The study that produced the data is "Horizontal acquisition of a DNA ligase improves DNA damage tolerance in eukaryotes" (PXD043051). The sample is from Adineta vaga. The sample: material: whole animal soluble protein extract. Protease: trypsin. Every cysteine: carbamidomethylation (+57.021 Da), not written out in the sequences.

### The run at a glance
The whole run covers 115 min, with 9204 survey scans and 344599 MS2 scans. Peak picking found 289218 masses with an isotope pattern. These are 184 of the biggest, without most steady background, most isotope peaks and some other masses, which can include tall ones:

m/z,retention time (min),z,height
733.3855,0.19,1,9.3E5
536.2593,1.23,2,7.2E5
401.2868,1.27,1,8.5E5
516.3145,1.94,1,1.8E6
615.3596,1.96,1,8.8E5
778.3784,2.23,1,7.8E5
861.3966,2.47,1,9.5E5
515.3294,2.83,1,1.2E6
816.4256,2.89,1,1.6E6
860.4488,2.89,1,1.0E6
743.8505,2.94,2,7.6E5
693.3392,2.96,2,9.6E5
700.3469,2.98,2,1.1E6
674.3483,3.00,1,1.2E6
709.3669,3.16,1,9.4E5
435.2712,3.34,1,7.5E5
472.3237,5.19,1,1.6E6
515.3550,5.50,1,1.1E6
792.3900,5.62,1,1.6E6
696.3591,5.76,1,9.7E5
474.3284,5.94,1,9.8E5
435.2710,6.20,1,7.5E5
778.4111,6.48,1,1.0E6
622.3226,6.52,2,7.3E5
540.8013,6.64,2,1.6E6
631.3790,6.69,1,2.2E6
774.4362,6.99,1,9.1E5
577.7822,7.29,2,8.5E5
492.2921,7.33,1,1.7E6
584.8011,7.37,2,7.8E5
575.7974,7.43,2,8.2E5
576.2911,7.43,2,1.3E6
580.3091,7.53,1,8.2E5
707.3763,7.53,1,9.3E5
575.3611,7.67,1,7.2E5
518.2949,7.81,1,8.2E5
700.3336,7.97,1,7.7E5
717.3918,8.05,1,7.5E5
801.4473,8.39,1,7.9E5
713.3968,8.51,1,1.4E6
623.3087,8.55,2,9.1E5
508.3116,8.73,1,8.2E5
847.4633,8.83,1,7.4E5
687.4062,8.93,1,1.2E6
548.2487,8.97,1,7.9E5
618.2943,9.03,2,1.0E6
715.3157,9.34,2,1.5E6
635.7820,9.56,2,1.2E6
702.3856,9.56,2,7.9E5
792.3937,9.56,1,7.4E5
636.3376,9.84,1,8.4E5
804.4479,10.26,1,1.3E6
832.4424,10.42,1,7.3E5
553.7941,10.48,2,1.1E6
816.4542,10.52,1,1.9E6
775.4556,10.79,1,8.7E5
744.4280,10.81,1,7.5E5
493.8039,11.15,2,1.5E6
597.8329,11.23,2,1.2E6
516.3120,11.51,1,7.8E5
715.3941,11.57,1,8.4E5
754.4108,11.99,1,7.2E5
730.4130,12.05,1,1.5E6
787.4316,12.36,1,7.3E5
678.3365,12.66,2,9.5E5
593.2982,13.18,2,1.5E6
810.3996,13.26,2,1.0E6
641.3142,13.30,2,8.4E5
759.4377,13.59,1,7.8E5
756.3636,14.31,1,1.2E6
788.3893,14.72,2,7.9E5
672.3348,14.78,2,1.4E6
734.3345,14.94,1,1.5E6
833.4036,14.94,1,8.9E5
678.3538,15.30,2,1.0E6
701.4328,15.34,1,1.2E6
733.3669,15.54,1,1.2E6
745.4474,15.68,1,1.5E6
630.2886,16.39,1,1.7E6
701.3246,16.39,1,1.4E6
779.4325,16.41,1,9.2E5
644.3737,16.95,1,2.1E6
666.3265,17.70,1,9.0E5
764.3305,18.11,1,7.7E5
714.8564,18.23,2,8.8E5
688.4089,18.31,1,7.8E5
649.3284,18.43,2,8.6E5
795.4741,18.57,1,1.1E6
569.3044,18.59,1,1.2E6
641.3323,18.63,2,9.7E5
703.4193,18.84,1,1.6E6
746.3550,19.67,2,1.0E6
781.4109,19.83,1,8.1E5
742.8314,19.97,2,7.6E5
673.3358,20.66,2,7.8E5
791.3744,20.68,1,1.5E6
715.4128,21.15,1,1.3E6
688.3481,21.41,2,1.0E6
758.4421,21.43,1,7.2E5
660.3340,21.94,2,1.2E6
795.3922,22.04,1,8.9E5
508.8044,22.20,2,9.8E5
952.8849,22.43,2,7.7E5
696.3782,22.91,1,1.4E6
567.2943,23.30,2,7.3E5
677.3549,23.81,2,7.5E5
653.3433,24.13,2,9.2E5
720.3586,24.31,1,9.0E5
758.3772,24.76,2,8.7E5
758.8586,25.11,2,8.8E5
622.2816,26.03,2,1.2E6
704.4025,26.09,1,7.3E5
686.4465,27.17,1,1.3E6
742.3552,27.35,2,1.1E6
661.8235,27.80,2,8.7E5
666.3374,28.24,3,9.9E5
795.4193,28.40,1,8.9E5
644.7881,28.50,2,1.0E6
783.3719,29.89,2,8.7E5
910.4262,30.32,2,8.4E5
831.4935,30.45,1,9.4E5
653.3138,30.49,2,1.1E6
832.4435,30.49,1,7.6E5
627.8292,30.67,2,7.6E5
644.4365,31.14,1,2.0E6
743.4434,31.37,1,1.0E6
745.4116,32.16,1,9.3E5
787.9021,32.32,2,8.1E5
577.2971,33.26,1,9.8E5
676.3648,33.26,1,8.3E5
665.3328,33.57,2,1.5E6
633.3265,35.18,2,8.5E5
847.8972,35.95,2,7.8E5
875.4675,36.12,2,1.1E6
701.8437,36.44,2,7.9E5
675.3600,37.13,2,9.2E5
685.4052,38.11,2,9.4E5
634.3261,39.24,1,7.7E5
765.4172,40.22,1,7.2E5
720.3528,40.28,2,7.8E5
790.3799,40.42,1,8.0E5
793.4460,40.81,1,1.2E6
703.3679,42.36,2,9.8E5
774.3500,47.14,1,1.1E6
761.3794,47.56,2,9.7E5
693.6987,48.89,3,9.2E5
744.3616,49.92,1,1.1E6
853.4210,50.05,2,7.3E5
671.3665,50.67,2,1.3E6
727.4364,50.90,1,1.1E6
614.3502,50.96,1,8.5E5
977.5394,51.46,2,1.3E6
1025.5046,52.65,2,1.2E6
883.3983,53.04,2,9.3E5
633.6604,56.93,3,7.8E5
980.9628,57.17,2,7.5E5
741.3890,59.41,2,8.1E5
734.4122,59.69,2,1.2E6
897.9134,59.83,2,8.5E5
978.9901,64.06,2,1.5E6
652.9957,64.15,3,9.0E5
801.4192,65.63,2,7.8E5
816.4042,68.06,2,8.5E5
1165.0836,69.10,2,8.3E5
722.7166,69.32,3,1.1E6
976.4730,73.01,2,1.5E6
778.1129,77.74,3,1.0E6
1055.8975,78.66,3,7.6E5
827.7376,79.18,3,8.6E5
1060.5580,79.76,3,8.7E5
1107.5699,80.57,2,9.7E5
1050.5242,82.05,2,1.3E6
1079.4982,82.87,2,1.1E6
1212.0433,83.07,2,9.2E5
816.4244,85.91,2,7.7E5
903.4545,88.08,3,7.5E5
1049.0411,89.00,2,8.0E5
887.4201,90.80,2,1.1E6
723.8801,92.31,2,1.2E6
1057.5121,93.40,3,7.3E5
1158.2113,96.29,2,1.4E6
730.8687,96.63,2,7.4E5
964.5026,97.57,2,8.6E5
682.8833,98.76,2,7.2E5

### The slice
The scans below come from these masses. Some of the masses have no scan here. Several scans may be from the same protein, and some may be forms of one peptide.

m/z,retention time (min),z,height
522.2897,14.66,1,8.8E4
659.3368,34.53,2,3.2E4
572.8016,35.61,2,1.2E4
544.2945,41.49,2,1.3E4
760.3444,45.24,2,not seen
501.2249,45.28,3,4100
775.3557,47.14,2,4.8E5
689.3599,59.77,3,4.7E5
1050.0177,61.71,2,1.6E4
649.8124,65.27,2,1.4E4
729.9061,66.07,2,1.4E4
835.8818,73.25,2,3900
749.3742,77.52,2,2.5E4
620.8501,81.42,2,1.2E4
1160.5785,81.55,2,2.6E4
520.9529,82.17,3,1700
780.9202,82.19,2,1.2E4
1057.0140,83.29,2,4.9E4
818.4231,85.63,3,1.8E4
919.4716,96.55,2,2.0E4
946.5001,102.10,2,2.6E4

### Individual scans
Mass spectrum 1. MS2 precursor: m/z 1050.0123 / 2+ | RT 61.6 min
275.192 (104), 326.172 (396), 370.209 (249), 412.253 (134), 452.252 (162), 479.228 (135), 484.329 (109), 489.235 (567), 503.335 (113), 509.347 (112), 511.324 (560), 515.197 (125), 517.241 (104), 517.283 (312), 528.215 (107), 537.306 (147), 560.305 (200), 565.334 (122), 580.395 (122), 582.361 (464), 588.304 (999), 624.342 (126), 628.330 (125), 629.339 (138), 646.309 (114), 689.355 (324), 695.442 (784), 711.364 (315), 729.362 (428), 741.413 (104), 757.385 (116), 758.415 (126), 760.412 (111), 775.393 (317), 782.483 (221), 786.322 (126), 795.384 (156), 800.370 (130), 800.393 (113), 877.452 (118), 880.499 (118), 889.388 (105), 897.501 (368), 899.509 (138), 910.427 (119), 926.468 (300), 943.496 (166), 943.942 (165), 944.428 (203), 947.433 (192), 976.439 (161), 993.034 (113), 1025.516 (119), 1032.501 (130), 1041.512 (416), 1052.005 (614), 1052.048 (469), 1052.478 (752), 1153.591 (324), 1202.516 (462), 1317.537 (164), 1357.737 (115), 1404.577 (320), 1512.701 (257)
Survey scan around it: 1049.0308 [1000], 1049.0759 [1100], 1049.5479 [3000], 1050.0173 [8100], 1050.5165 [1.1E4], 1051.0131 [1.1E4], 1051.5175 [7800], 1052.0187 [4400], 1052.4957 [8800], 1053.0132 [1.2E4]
Ion assignments:
y5	517.283
y7	729.362
y8	889.388
y9	976.439
y11	1202.516
y12	1317.537
y13	1404.577
y18(2+)	943.942
b5	511.324
b6	582.361
b7	695.442
b8	782.483
b9	897.501
b6-NH3	565.334
p-NH3(2+)	1041.512
QGLA internal	370.209
IQGL internal	412.253
Candidate peptides:
1. VIQGLALSDPESCPDPAAMK: 0.99
Source protein: Dynein axonemal heavy chain 7 (EDS130_LOCUS5955, A0A813U8H9, Adineta ricciae)

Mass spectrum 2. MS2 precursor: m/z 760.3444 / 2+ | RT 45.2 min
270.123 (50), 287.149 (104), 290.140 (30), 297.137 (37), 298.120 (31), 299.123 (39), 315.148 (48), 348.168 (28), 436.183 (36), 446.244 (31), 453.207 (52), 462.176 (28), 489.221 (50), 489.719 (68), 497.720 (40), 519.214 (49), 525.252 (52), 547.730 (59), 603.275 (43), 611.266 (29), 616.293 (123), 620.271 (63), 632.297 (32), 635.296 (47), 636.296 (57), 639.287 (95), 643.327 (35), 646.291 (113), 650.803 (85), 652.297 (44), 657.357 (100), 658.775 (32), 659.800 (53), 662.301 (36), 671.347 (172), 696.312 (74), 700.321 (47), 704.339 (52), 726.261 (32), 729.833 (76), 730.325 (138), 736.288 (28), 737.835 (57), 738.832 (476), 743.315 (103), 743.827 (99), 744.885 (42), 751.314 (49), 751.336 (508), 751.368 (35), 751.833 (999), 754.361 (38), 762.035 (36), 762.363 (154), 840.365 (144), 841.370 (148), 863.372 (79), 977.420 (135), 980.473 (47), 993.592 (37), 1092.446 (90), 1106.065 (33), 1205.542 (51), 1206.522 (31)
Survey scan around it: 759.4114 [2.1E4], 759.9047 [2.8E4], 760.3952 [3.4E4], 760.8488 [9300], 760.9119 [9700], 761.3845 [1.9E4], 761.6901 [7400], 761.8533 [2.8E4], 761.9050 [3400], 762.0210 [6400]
Ion assignments:
y2	290.140
y3	453.207
y4	639.287
y6	840.365
y7	977.420
y7(2+)	489.221
y8	1092.446
y9	1205.542
y9(2+)	603.275
y10(2+)	696.312
b2	315.148
y3-NH3	436.183
b2-H2O	297.137
b2-NH3	298.120
b4-H2O	525.252
b5-H2O	662.301
b7-H2O	863.372
a2	287.149
p-H2O(2+)	751.336
p-NH3(2+)	751.833
y6 isotope	841.370
Candidate peptides:
1. QWLDHSNWYDR: 0.99
Source protein: Dynein axonemal heavy chain 7 (EDS130_LOCUS5955, A0A813U8H9, Adineta ricciae)

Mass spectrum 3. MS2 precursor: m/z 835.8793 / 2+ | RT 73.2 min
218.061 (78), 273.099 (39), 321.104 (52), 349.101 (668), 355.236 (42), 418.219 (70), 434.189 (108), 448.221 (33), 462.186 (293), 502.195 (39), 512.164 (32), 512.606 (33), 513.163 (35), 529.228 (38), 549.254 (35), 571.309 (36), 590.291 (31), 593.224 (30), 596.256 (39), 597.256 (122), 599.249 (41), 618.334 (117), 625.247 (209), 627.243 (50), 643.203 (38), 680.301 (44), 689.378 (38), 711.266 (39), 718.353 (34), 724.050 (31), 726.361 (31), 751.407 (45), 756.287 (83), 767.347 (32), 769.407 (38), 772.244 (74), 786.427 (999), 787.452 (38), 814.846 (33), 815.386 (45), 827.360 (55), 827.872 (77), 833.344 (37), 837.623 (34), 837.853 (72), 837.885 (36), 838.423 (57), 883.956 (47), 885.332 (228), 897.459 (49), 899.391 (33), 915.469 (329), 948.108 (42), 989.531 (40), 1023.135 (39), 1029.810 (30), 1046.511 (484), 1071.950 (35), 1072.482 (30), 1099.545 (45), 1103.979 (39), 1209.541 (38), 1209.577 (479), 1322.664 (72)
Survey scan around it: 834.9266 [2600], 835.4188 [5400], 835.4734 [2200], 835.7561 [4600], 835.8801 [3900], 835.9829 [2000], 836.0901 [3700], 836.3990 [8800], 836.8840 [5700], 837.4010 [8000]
Ion assignments:
y3	418.219
y5	618.334
y6	689.378
y7	786.427
y8	915.469
y9	1046.511
y10	1209.577
y11	1322.664
b2	218.061
b3	349.101
b4	462.186
b5	625.247
b6	756.287
b7	885.332
y7-NH3	769.407
y8-H2O	897.459
y12-H2O(2+)	718.353
a3	321.104
a4	434.189
a5	597.256
p-NH3(2+)	827.360
Candidate peptides:
1. CGMIYMEPASLGWR: 0.99
Source protein: Dynein axonemal heavy chain 7 (EDS130_LOCUS5955, A0A813U8H9, Adineta ricciae)

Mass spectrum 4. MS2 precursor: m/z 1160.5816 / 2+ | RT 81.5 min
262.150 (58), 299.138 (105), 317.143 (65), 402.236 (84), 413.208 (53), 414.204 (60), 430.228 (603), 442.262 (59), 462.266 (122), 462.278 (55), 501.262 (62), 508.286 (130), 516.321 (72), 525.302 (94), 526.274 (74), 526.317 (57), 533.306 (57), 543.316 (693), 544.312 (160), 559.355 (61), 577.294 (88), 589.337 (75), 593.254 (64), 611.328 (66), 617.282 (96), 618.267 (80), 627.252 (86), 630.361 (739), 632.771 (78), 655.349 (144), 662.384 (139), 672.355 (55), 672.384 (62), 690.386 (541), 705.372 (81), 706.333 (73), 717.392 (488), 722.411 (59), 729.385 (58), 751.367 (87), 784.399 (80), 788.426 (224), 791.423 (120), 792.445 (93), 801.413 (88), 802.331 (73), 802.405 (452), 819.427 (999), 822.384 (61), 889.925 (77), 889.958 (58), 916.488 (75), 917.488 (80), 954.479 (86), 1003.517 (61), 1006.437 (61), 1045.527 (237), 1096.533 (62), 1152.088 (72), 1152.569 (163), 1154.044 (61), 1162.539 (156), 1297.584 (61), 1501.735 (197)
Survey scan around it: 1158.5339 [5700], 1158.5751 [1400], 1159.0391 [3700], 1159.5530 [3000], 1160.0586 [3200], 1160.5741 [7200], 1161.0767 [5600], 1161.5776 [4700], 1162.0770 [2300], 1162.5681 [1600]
Ion assignments: none
Candidate peptides: unknown

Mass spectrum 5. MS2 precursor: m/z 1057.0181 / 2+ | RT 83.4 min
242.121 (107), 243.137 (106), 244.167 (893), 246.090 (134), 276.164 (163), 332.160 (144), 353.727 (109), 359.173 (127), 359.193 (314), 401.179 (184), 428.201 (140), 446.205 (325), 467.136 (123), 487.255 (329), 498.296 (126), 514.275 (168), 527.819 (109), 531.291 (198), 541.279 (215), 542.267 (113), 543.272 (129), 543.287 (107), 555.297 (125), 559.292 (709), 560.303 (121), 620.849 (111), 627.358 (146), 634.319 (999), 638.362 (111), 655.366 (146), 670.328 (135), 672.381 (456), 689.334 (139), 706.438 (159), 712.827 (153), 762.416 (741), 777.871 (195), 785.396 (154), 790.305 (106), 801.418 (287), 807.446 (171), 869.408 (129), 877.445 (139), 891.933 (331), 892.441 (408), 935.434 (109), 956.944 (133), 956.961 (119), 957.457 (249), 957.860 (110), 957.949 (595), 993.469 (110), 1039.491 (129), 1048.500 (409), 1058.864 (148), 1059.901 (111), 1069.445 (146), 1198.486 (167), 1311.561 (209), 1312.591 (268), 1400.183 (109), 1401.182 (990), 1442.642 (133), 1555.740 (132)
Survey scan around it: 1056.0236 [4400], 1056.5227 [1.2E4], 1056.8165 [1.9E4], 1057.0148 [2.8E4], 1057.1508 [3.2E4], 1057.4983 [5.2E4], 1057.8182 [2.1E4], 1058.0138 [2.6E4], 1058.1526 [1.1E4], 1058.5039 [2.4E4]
Ion assignments: none
Candidate peptides: not identified

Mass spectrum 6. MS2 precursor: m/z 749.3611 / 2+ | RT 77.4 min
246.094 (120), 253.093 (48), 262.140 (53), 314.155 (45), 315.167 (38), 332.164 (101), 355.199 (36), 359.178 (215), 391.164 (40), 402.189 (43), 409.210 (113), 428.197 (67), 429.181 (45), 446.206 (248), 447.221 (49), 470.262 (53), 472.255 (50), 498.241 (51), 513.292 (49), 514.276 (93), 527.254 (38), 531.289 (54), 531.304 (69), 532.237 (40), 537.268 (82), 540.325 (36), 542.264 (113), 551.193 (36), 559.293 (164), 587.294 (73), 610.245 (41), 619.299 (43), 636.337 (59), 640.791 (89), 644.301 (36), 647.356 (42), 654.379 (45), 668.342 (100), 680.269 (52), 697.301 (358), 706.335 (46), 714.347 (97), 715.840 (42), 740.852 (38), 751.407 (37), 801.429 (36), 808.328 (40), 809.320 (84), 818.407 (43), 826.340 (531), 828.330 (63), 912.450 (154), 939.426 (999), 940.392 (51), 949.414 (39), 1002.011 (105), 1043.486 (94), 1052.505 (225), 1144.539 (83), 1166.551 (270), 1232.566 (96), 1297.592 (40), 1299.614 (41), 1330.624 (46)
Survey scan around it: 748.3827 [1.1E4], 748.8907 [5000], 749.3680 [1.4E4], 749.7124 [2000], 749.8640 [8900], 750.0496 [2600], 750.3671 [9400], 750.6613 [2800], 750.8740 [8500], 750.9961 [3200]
Ion assignments: none
Candidate peptides: none found

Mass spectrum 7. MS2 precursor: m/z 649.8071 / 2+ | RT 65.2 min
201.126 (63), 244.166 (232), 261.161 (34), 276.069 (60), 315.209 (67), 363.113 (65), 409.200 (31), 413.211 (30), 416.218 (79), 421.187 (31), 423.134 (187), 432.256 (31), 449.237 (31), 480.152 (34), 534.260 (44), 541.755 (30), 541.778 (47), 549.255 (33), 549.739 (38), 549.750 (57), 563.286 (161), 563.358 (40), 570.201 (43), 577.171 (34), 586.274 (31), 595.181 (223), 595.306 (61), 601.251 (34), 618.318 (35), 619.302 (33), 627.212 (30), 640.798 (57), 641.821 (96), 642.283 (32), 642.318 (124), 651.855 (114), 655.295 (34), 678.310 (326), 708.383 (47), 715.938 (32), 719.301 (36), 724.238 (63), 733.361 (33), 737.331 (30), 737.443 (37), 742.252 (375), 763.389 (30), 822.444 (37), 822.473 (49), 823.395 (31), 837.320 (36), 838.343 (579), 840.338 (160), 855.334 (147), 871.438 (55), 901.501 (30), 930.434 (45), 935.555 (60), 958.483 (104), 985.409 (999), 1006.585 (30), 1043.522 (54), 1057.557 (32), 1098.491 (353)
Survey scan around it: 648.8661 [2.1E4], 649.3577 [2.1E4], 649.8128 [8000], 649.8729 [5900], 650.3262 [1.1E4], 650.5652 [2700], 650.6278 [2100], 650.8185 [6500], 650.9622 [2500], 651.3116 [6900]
Ion assignments:
y2	244.166
y4	416.218
y5	563.286
y6	678.310
y7	838.343
y8	985.409
y9	1098.491
y9(2+)	549.750
b2	201.126
p-H2O(2+)	640.798
IF internal	261.161
FCD internal	423.134
CDFG internal	480.152
FCDF internal	570.201
Candidate peptides:
1. SLIFCDFGDPK: 0.99
Source protein: Dynein axonemal heavy chain 7 (EDS130_LOCUS5955, A0A813U8H9, Adineta ricciae)

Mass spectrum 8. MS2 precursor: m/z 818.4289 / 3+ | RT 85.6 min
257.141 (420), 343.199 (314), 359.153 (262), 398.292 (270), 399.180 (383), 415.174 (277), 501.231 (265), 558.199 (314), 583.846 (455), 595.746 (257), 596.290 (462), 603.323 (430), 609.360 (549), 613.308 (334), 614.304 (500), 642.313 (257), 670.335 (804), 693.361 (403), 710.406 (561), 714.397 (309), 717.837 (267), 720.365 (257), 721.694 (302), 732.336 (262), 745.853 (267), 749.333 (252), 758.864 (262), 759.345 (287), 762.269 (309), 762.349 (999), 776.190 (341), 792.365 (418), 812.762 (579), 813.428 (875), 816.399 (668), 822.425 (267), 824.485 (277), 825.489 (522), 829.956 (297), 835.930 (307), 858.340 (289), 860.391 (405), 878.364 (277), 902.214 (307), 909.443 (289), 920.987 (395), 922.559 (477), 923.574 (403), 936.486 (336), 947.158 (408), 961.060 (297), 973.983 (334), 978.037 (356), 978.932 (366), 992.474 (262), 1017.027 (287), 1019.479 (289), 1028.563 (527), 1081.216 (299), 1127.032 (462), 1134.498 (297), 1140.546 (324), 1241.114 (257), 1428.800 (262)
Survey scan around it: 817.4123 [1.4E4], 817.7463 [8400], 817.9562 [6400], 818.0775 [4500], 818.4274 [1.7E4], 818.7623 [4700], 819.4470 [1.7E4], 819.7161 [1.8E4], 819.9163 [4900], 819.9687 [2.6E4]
Ion assignments:
y5	609.360
y6	710.406
y8	922.559
y12(2+)	714.397
y14(2+)	835.930
y16(2+)	920.987
b3	399.180
b5	613.308
b6	670.335
b5-NH3	596.290
a2	257.141
p-NH3(3+)	812.762
DKV internal	343.199
DDK internal	359.153
Candidate peptides:
1. HFNTLGINEFDDKVLTTIFTK: 0.90
Source protein: Dynein axonemal heavy chain 7 (EDS130_LOCUS5955, A0A813U8H9, Adineta ricciae)

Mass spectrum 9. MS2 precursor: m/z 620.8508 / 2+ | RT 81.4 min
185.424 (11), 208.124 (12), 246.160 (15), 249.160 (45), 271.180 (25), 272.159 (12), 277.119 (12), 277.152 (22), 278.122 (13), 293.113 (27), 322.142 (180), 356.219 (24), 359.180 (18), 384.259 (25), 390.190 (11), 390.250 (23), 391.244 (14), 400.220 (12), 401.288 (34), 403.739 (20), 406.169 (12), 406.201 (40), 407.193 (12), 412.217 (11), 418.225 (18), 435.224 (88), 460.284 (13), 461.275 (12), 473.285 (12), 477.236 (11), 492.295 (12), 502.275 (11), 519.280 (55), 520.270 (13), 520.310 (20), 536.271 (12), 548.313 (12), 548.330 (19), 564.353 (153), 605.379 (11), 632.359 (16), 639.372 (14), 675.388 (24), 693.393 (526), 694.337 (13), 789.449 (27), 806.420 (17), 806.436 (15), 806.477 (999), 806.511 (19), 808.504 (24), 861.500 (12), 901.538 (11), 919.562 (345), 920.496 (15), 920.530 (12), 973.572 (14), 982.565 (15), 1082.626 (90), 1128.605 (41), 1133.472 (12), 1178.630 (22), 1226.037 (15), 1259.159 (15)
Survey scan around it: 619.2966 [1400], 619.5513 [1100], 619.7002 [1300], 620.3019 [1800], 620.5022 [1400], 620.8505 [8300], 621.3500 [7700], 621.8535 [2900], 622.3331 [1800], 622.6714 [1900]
Ion assignments:
y3	401.288
y4	564.353
y5	693.393
y6	806.477
y6(2+)	403.739
y7	919.562
y7(2+)	460.284
y8	1082.626
b3	322.142
b4	435.224
b5	548.313
y2-NH3	271.180
y3-NH3	384.259
y5-H2O	675.388
y6-NH3	789.449
a5	520.310
YI-CO internal	249.160
YI internal	277.152
EY internal	293.113
IIE internal	356.219
IEY internal	406.201
AYII internal	461.275
YIIE internal	519.280
Candidate peptides:
1. SAYIIEYLLR: 0.99
Source protein: Dynein axonemal heavy chain 7 (EDS130_LOCUS5955, A0A813U8H9, Adineta ricciae)

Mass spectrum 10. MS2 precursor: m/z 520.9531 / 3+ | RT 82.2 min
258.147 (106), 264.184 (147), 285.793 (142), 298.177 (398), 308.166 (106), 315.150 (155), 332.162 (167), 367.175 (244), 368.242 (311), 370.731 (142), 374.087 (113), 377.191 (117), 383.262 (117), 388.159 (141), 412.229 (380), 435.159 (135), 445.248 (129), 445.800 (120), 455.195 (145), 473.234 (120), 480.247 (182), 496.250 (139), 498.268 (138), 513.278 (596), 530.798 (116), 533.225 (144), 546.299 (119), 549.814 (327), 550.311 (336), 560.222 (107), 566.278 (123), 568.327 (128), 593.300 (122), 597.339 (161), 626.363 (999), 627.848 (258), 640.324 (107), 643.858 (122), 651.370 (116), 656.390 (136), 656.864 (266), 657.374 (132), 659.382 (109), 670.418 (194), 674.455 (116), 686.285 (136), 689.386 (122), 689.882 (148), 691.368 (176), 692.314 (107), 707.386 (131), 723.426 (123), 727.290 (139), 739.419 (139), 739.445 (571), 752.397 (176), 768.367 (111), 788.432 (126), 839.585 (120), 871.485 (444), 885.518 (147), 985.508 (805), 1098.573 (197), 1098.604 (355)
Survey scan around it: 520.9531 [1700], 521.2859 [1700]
Ion assignments:
y3	412.229
y4	513.278
y5	626.363
y6	739.445
y8	985.508
y9	1098.604
y11(2+)	656.864
y12(2+)	707.386
b6	691.368
y2-NH3	258.147
y4-NH3	496.250
y10-H2O(2+)	597.339
b3-H2O	332.162
b4-H2O	445.248
Candidate peptides:
1. FTTLLN[Deamidated]MLITHQK: 0.98
Source protein: Dynein axonemal heavy chain 7 (EDS130_LOCUS5955, A0A813U8H9, Adineta ricciae)

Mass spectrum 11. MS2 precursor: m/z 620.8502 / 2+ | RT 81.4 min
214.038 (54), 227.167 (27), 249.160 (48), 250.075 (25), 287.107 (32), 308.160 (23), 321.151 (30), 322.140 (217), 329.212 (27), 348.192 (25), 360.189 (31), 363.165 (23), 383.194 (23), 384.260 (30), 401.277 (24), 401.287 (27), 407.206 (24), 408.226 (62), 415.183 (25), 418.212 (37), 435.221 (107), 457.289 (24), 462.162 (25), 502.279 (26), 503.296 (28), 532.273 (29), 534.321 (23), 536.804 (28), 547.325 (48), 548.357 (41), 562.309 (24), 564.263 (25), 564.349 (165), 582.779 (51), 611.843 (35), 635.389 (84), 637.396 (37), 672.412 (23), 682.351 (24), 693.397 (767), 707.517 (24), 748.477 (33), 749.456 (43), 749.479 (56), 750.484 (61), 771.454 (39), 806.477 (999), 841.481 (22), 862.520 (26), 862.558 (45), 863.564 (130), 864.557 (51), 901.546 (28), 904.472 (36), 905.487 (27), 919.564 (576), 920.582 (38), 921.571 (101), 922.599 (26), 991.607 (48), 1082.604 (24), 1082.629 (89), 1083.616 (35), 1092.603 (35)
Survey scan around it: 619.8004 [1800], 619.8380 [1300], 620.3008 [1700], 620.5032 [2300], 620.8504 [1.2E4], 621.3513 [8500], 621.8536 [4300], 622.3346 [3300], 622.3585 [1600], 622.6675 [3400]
The same precursor as scan 9 and at about the same time. Shared peaks include that scan's b3, b4, y3, y4, y5, y6, y7 and y8.
Ion assignments:
y3	401.287
y4	564.349
y5	693.397
y6	806.477
y7	919.564
y8	1082.629
b3	322.140
b4	435.221
y3-NH3	384.260
y4-NH3	547.325
y7-H2O	901.546
p-H2O(2+)	611.843
AYI internal	348.192
Candidate peptides:
1. SAYIIEYLLR: 0.99
Source protein: Dynein axonemal heavy chain 7 (EDS130_LOCUS5955, A0A813U8H9, Adineta ricciae)

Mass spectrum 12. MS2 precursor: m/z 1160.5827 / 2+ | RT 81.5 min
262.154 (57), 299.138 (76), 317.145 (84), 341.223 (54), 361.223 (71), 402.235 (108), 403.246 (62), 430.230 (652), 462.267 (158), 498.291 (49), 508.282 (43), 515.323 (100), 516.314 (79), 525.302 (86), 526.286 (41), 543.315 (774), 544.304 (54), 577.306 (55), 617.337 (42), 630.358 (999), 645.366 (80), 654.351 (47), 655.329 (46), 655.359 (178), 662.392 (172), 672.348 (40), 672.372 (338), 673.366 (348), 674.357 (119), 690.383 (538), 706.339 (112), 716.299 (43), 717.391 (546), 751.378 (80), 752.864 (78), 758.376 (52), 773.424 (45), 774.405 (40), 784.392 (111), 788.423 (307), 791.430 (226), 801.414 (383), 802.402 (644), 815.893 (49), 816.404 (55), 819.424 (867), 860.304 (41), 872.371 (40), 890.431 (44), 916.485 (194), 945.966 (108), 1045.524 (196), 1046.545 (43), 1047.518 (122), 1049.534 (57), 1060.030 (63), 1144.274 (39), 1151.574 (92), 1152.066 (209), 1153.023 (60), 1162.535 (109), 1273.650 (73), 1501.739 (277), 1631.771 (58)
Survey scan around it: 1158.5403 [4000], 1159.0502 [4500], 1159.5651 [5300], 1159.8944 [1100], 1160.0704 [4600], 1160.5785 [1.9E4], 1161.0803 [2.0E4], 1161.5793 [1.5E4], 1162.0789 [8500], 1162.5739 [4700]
Ion assignments: none
Candidate peptides: no peptide assigned

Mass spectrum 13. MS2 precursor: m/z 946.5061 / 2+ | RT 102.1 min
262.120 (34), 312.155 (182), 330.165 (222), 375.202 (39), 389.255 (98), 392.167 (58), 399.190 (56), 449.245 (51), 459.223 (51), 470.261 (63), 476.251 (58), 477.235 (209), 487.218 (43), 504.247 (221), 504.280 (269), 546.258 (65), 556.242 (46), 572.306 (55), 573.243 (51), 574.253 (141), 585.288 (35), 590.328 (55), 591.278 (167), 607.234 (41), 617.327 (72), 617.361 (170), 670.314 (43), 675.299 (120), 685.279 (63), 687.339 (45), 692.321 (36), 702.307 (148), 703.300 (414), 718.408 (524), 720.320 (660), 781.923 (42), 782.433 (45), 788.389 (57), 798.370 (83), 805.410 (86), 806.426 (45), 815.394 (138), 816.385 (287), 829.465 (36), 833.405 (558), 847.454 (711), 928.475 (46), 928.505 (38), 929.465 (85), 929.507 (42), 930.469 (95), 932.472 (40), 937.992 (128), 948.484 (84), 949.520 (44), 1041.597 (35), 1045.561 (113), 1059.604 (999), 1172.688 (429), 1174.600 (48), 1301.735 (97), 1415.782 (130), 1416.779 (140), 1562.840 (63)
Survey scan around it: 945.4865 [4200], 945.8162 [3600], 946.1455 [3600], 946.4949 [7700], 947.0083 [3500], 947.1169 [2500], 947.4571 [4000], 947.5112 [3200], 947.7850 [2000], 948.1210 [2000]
Ion assignments:
y3	389.255
y4	504.280
y5	617.361
y6	718.408
y7	847.454
y9	1059.604
y10	1172.688
y11	1301.735
y12	1415.782
y13	1562.840
y13(2+)	781.923
b3	330.165
b4	477.235
b5	591.278
b6	720.320
b7	833.405
b9	1045.561
b10	1174.600
y8-H2O	928.505
y8-NH3	929.507
y9-H2O	1041.597
y14-H2O(2+)	829.465
b3-H2O	312.155
b4-H2O	459.223
b5-NH3	574.253
b6-H2O	702.307
b6-NH3	703.300
b7-H2O	815.394
b7-NH3	816.385
b8-H2O	928.475
b8-NH3	929.465
a6	692.321
a7	805.410
p-NH3(2+)	937.992
FN internal	262.120
LFN internal	375.202
NEII internal	470.261
TLFN internal	476.251
LFNE internal	504.247
b8-NH3 isotope	930.469
y12 isotope	1416.779
Candidate peptides:
1. DTLFNEIIVETLDTIR: 0.99
Source protein: Dynein axonemal heavy chain 7 (EDS130_LOCUS5955, A0A813U8H9, Adineta ricciae)

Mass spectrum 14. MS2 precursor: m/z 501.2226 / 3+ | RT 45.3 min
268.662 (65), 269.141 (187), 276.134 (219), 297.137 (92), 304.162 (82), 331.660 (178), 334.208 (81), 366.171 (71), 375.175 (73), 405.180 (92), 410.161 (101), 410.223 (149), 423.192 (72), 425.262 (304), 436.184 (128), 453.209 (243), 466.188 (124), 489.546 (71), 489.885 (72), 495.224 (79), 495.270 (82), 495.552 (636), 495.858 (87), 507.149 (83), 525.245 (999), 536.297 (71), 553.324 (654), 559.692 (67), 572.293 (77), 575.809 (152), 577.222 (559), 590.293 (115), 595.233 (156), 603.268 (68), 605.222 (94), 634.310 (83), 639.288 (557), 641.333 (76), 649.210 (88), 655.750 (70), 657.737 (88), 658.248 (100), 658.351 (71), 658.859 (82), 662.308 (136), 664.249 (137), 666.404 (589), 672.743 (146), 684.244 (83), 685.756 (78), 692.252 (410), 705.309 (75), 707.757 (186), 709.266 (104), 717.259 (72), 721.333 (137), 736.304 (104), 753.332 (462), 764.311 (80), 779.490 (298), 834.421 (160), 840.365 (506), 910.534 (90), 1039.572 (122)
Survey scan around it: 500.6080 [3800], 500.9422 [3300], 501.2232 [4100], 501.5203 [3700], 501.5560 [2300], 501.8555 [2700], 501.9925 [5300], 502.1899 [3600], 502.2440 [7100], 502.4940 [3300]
Compared with scan 2, the neutral mass is about 18.03 Da lighter. Shared peaks include scan 2's y3, y4 and y6.
Ion assignments:
y3	453.209
y4	639.288
y5	753.332
y6	840.365
b4	525.245
b5	662.308
b5(2+)	331.660
b6(2+)	375.175
y3-NH3	436.184
y5-NH3	736.304
b2-H2O	297.137
b3-H2O	410.223
b6-H2O(2+)	366.171
b7-H2O(2+)	423.192
a5	634.310
p-H2O(3+)	495.224
p-NH3(3+)	495.552
Candidate peptides:
1. QWLD[Dehydrated]HSNWYDR: 0.70
2. something unlisted: 0.30
Source protein: Dynein axonemal heavy chain 7 (EDS130_LOCUS5955, A0A813U8H9, Adineta ricciae), if the peptide is right

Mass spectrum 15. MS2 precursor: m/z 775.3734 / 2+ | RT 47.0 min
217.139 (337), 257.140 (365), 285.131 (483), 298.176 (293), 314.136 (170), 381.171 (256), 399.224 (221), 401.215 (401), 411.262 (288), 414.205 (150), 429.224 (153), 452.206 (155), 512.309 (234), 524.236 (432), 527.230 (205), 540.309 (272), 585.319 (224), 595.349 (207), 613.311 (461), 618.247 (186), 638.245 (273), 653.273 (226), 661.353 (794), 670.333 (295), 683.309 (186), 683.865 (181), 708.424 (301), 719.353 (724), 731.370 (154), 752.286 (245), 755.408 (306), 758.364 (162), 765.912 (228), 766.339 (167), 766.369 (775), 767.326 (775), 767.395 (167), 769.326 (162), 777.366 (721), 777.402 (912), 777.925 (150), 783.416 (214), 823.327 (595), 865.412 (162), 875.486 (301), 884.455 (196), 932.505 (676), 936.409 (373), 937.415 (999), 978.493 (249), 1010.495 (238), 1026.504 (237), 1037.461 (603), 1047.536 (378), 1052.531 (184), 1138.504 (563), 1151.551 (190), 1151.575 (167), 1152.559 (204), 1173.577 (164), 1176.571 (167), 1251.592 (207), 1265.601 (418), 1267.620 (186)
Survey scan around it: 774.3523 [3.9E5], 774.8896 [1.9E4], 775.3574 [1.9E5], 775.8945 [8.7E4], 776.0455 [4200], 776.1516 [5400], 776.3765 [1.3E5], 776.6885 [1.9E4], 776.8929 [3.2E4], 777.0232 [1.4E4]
Ion assignments:
y4	524.236
y5	653.273
y6	767.326
y8	937.415
y10	1151.551
y11	1265.601
b2	285.131
b5	613.311
b6	670.333
b7	783.416
b9	1026.504
b10	1173.577
b3-H2O	381.171
a2	257.140
a5	585.319
p-H2O(2+)	766.369
y10 isotope	1152.559
Candidate peptides:
1. HFNTLGINEFDDK: 0.99
Source protein: Dynein axonemal heavy chain 7 (EDS130_LOCUS5955, A0A813U8H9, Adineta ricciae)

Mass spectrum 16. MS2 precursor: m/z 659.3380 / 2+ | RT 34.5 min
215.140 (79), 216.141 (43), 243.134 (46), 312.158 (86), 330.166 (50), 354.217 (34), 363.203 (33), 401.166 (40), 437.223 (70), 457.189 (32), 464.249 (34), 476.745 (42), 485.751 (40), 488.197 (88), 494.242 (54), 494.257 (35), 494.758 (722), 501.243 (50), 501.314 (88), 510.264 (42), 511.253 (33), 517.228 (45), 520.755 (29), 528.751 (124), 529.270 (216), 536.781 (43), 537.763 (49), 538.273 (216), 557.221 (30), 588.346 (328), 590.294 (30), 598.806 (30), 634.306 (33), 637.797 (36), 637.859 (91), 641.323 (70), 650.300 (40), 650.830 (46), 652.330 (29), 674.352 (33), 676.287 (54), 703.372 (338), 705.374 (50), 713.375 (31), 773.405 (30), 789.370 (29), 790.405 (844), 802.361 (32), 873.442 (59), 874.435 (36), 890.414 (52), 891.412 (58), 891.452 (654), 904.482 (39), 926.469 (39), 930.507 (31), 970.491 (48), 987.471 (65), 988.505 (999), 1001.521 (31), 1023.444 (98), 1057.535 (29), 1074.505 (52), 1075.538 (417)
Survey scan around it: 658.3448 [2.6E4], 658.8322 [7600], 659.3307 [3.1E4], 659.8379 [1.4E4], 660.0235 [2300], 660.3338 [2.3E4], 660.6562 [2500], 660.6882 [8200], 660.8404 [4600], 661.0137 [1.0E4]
Ion assignments:
y4	501.314
y5	588.346
y6	703.372
y7	790.405
y8	891.452
y9	988.505
y9(2+)	494.758
y10	1075.538
y10(2+)	538.273
b2	243.134
b3	330.166
y8-H2O	873.442
y8-NH3	874.435
y8-H2O(2+)	437.223
y9-H2O	970.491
y9-H2O(2+)	485.751
y10-H2O	1057.535
y10-H2O(2+)	529.270
b3-H2O	312.158
a2	215.140
PTSD internal	401.166
PTSDS internal	488.197
Candidate peptides:
1. ELSPTSDSNLVR: 0.99
Source protein: Dynein axonemal heavy chain 7 (EDS130_LOCUS5955, A0A813U8H9, Adineta ricciae)

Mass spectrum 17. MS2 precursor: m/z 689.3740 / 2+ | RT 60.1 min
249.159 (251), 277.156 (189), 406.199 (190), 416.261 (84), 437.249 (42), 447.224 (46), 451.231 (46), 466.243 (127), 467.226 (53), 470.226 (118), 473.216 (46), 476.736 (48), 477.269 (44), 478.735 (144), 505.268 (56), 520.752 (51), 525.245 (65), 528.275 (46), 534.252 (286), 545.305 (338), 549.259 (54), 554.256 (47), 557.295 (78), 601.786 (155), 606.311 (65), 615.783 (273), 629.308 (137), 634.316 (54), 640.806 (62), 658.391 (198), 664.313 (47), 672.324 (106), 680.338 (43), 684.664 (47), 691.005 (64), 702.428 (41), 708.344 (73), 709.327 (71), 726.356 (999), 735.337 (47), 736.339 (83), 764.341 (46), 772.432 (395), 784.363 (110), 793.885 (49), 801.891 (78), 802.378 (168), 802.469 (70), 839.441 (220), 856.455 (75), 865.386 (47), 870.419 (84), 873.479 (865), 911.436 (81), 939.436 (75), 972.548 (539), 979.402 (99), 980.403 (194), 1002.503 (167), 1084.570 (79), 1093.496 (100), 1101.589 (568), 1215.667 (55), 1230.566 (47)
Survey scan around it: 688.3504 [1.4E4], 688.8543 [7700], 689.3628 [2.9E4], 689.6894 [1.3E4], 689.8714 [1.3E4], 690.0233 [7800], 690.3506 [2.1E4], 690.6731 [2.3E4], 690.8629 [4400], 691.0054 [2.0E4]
Ion assignments:
y3	416.261
y4	545.305
y5	658.391
y6	772.432
y7	873.479
y7(2+)	437.249
y8	972.548
y9	1101.589
b2	277.156
b3	406.199
b4	505.268
b5	606.311
y4-NH3	528.275
y7-NH3	856.455
y9-NH3	1084.570
a2	249.159
a4	477.269
Candidate peptides:
1. YLEVTNLEQLR: 0.99
Source protein: Dynein axonemal heavy chain 7 (EDS130_LOCUS5955, A0A813U8H9, Adineta ricciae)

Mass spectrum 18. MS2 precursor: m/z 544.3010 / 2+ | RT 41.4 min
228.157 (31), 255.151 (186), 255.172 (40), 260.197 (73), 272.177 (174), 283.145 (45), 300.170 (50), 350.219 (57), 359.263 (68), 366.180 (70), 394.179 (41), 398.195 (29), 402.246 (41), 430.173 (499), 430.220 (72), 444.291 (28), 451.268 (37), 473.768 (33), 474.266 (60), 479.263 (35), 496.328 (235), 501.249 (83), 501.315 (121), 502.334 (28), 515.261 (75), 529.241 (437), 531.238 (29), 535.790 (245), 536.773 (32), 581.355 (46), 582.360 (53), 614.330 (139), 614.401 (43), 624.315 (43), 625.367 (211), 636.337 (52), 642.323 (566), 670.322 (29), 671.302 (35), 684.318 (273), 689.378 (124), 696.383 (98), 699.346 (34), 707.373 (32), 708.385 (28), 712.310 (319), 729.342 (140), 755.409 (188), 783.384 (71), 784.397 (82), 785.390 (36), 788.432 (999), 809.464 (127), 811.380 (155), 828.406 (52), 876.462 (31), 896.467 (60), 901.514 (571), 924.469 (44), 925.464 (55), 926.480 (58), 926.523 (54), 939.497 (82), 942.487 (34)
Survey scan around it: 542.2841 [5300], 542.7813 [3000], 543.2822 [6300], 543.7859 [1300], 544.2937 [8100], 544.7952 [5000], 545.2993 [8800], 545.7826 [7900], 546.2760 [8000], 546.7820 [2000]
Ion assignments:
y2	260.197
y3	359.263
y4	496.328
y5	625.367
y6	788.432
y7	901.514
y7(2+)	451.268
b2	300.170
b5	729.342
b6	828.406
a2	272.177
p-NH3(2+)	535.790
HVI internal	350.219
EHV internal	366.180
YEH internal	430.173
EHVI internal	479.263
YEHV internal	529.241
Candidate peptides:
1. WLYEHVIK: 0.99
Source protein: Dynein axonemal heavy chain 7 (EDS130_LOCUS5955, A0A813U8H9, Adineta ricciae)

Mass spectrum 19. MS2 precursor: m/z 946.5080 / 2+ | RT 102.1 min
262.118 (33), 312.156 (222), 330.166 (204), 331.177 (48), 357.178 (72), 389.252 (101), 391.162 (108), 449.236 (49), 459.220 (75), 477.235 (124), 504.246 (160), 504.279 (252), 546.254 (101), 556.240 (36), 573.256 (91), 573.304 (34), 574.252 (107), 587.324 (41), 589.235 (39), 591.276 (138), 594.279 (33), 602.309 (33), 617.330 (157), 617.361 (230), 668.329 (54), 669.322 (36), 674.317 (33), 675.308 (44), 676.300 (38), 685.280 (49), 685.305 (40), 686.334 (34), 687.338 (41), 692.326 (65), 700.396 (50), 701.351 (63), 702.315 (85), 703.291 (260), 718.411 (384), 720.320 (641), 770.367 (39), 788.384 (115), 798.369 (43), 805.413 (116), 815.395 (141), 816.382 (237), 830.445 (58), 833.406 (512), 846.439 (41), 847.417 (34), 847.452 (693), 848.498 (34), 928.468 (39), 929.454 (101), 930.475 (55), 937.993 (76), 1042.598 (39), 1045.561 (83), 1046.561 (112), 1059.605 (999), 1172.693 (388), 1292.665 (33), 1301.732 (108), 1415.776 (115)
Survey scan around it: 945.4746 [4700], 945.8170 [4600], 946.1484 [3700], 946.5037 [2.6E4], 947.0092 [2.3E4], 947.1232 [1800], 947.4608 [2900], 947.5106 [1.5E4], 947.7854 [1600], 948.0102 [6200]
Same precursor as scan 13 and at about the same time. Shared peaks include that scan's y4, y5, y6, y7, y9, y10, y11 and y12.
Ion assignments:
y3	389.252
y4	504.279
y5	617.361
y6	718.411
y7	847.452
y9	1059.605
y10	1172.693
y11	1301.732
y12	1415.776
b3	330.166
b4	477.235
b5	591.276
b6	720.320
b7	833.406
b9	1045.561
y6-H2O	700.396
b3-H2O	312.156
b4-H2O	459.220
b5-NH3	574.252
b6-H2O	702.315
b6-NH3	703.291
b7-H2O	815.395
b7-NH3	816.382
b8-NH3	929.454
a6	692.326
a7	805.413
p-NH3(2+)	937.993
FN internal	262.118
NEI internal	357.178
FNE internal	391.162
LFNE internal	504.246
Candidate peptides:
1. DTLFNEIIVETLDTIR: 0.99
Source protein: Dynein axonemal heavy chain 7 (EDS130_LOCUS5955, A0A813U8H9, Adineta ricciae)

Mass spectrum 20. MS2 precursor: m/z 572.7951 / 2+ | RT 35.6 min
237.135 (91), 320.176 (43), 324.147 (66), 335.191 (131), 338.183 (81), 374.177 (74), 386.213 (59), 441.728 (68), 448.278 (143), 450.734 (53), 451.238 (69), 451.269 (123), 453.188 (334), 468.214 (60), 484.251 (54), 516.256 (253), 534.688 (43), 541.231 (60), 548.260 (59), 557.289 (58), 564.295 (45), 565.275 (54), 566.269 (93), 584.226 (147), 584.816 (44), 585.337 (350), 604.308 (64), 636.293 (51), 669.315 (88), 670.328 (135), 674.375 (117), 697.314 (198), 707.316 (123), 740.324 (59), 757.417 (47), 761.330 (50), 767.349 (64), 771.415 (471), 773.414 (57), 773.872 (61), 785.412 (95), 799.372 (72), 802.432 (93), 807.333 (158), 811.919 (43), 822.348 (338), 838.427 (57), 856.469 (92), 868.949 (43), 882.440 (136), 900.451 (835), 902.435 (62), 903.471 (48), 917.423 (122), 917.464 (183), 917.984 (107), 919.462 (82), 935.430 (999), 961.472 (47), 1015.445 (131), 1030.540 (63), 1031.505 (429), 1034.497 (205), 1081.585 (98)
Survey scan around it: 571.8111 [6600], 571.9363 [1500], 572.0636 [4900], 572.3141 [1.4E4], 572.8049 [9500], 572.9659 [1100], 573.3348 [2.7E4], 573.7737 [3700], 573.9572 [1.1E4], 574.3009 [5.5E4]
Ion assignments:
y3	335.191
y4	448.278
y5	585.337
y6	771.415
y6(2+)	386.213
y7	900.451
y7(2+)	450.734
y8	1031.505
y8(2+)	516.256
b3	374.177
b5	697.314
y7-H2O	882.440
y7-H2O(2+)	441.728
a5	669.315
HIS internal	338.183
EWH internal	453.188
MEWH internal	584.226
Candidate peptides:
1. IMEWHISTK: 0.99
Source protein: Dynein axonemal heavy chain 7 (EDS130_LOCUS5955, A0A813U8H9, Adineta ricciae)

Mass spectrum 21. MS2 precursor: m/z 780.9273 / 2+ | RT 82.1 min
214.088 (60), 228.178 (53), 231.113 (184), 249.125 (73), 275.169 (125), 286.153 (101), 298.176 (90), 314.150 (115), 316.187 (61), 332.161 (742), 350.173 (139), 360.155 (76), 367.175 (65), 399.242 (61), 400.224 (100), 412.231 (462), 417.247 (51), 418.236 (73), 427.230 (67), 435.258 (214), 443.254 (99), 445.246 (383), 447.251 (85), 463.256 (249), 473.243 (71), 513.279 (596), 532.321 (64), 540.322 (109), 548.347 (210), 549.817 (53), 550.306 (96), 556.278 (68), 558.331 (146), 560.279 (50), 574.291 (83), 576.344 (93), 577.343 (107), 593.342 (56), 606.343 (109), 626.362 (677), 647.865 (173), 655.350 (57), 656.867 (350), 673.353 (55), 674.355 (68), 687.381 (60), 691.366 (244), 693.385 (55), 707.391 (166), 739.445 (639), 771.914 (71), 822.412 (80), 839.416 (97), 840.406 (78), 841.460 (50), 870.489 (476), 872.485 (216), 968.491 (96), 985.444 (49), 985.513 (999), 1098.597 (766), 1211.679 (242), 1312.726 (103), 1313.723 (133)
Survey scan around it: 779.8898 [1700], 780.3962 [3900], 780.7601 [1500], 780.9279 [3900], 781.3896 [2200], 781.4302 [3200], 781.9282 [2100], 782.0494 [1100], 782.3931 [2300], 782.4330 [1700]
Same neutral mass as scan 10, in a different charge state and at about the same time. Recurring here: that scan's y3, y4, y5, y6, y8, y9, y11(2+) and y12(2+).
Ion assignments:
y2	275.169
y3	412.231
y4	513.279
y5	626.362
y6	739.445
y7	870.489
y8	985.513
y9	1098.597
y10	1211.679
y10(2+)	606.343
y11	1312.726
y11(2+)	656.867
y12(2+)	707.391
b2	249.125
b3	350.173
b4	463.256
b5	576.344
b6	691.366
b7	822.412
y7-NH3(2+)	427.230
y8-NH3	968.491
y11-H2O(2+)	647.865
b2-H2O	231.113
b3-H2O	332.161
b4-H2O	445.246
b5-H2O	558.331
b6-H2O	673.353
a4	435.258
a5	548.347
p-H2O(2+)	771.914
TTL-H2O internal	298.176
TTL internal	316.187
THQ internal	367.175
LLN[Deamidated]M internal	473.243
y11 isotope	1313.723
Candidate peptides:
1. FTTLLN[Deamidated]MLITHQK: 0.99
Source protein: Dynein axonemal heavy chain 7 (EDS130_LOCUS5955, A0A813U8H9, Adineta ricciae)

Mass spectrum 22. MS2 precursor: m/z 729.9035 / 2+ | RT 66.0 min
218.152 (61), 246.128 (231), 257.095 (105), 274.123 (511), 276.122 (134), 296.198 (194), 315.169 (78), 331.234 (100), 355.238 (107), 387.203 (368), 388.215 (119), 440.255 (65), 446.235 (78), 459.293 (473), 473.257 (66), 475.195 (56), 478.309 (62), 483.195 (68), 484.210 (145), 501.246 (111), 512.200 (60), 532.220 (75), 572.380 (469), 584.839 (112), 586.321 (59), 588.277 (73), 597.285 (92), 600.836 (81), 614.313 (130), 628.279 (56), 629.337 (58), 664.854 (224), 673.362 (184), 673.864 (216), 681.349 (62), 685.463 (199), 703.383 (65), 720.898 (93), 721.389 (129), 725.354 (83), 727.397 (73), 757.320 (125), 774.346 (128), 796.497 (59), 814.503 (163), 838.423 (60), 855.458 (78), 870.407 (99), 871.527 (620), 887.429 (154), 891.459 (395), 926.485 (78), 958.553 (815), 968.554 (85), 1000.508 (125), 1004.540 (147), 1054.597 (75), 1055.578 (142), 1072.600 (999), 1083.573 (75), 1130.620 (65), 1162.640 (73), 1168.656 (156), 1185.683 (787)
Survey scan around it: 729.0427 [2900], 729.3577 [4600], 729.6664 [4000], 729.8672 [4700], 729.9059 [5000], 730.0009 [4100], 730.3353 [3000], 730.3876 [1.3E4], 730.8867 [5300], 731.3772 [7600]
Ion assignments:
y2	218.152
y3	331.234
y4	459.293
y5	572.380
y6	685.463
y7	814.503
y8	871.527
y9	958.553
y10	1072.600
y11	1185.683
y12(2+)	673.362
b2	274.123
b3	387.203
b4	501.246
b5	588.277
b7	774.346
b8	887.429
b9	1000.508
y7-H2O	796.497
y10-H2O	1054.597
y10-NH3	1055.578
y11-NH3	1168.656
y11-NH3(2+)	584.839
y12-NH3(2+)	664.854
b6-NH3	628.279
b7-NH3	757.320
b8-NH3	870.407
a2	246.128
a4	473.257
p-H2O(2+)	720.898
p-NH3(2+)	721.389
LNS internal	315.169
CLNS internal	475.195
y12(2+) isotope	673.864
Candidate peptides:
1. LCLNSGEIIQLAK: 0.99
Source protein: Dynein axonemal heavy chain 7 (EDS130_LOCUS5955, A0A813U8H9, Adineta ricciae)

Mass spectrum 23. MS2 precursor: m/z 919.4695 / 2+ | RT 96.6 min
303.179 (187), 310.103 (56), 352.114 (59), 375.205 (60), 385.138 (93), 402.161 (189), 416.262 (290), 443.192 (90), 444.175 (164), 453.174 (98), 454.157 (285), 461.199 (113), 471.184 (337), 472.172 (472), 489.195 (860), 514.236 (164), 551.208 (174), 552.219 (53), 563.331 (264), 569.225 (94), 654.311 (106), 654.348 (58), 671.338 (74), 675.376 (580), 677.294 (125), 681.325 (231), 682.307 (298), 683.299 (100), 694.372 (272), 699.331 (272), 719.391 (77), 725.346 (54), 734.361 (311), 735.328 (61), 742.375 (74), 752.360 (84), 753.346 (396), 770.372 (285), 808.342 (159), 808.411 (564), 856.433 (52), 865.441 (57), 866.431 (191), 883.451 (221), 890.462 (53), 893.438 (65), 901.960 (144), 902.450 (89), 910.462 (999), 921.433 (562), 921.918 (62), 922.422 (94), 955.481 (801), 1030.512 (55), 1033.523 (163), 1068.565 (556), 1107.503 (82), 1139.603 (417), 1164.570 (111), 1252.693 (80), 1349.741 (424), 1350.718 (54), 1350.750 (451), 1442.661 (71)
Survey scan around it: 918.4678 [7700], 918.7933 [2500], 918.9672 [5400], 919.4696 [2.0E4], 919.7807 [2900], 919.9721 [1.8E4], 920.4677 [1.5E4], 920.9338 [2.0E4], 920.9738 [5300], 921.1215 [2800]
Ion assignments:
y2	303.179
y3	416.262
y4	563.331
y5	694.372
y6	808.411
y7	955.481
y8	1068.565
y9	1139.603
y10	1252.693
y11	1349.741
y11(2+)	675.376
b4	402.161
b5	489.195
b7	699.331
b8	770.372
b9	883.451
b10	1030.512
b4-NH3	385.138
b5-H2O	471.184
b5-NH3	472.172
b6-NH3	569.225
b7-H2O	681.325
b7-NH3	682.307
b8-H2O	752.360
b8-NH3	753.346
b9-H2O	865.441
b9-NH3	866.431
a5	461.199
a7	671.338
a8	742.375
p-H2O(2+)	910.462
LFN internal	375.205
y11 isotope	1350.750
Candidate peptides:
1. QTDGSPLALFNMFIQR: 0.99
Source protein: Dynein axonemal heavy chain 7 (EDS130_LOCUS5955, A0A813U8H9, Adineta ricciae)

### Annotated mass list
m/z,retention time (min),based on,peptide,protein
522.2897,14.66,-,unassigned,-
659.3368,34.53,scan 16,ELSPTSDSNLVR,Dynein axonemal heavy chain 7 (A0A813U8H9)
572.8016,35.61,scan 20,IMEWHISTK,Dynein axonemal heavy chain 7 (A0A813U8H9)
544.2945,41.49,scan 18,WLYEHVIK,Dynein axonemal heavy chain 7 (A0A813U8H9)
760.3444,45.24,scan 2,QWLDHSNWYDR,Dynein axonemal heavy chain 7 (A0A813U8H9)
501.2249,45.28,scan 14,QWLD[Dehydrated]HSNWYDR (uncertain),"Dynein axonemal heavy chain 7 (A0A813U8H9), if the peptide is right"
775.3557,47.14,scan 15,HFNTLGINEFDDK,Dynein axonemal heavy chain 7 (A0A813U8H9)
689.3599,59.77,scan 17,YLEVTNLEQLR,Dynein axonemal heavy chain 7 (A0A813U8H9)
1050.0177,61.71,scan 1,VIQGLALSDPESCPDPAAMK,Dynein axonemal heavy chain 7 (A0A813U8H9)
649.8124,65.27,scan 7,SLIFCDFGDPK,Dynein axonemal heavy chain 7 (A0A813U8H9)
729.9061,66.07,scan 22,LCLNSGEIIQLAK,Dynein axonemal heavy chain 7 (A0A813U8H9)
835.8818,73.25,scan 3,CGMIYMEPASLGWR,Dynein axonemal heavy chain 7 (A0A813U8H9)
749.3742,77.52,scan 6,unassigned,-
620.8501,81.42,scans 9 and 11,SAYIIEYLLR,Dynein axonemal heavy chain 7 (A0A813U8H9)
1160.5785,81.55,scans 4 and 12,unassigned,-
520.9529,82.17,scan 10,FTTLLN[Deamidated]MLITHQK,Dynein axonemal heavy chain 7 (A0A813U8H9)
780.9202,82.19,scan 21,FTTLLN[Deamidated]MLITHQK,Dynein axonemal heavy chain 7 (A0A813U8H9)
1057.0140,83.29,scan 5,unassigned,-
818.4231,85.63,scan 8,HFNTLGINEFDDKVLTTIFTK,Dynein axonemal heavy chain 7 (A0A813U8H9)
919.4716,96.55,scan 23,QTDGSPLALFNMFIQR,Dynein axonemal heavy chain 7 (A0A813U8H9)
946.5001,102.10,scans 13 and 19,DTLFNEIIVETLDTIR,Dynein axonemal heavy chain 7 (A0A813U8H9)

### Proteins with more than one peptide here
- Scans 1, 2, 3, 7, 8, 9, 10, 11, 13, 15, 16, 17, 18, 19, 20, 21, 22 and 23: 15 peptides of Dynein axonemal heavy chain 7 (EDS130_LOCUS5955, A0A813U8H9, Adineta ricciae). These scans cover residues 1704-1716, 1738-1751, 1795-1806, 1949-1977, 1990-1999, 2072-2082, 2116-2145, 2192-2211, 2234-2241, 2253-2263, 2269-2279 and 2459-2474 of its 4363 residues. Scan 14 may belong here too.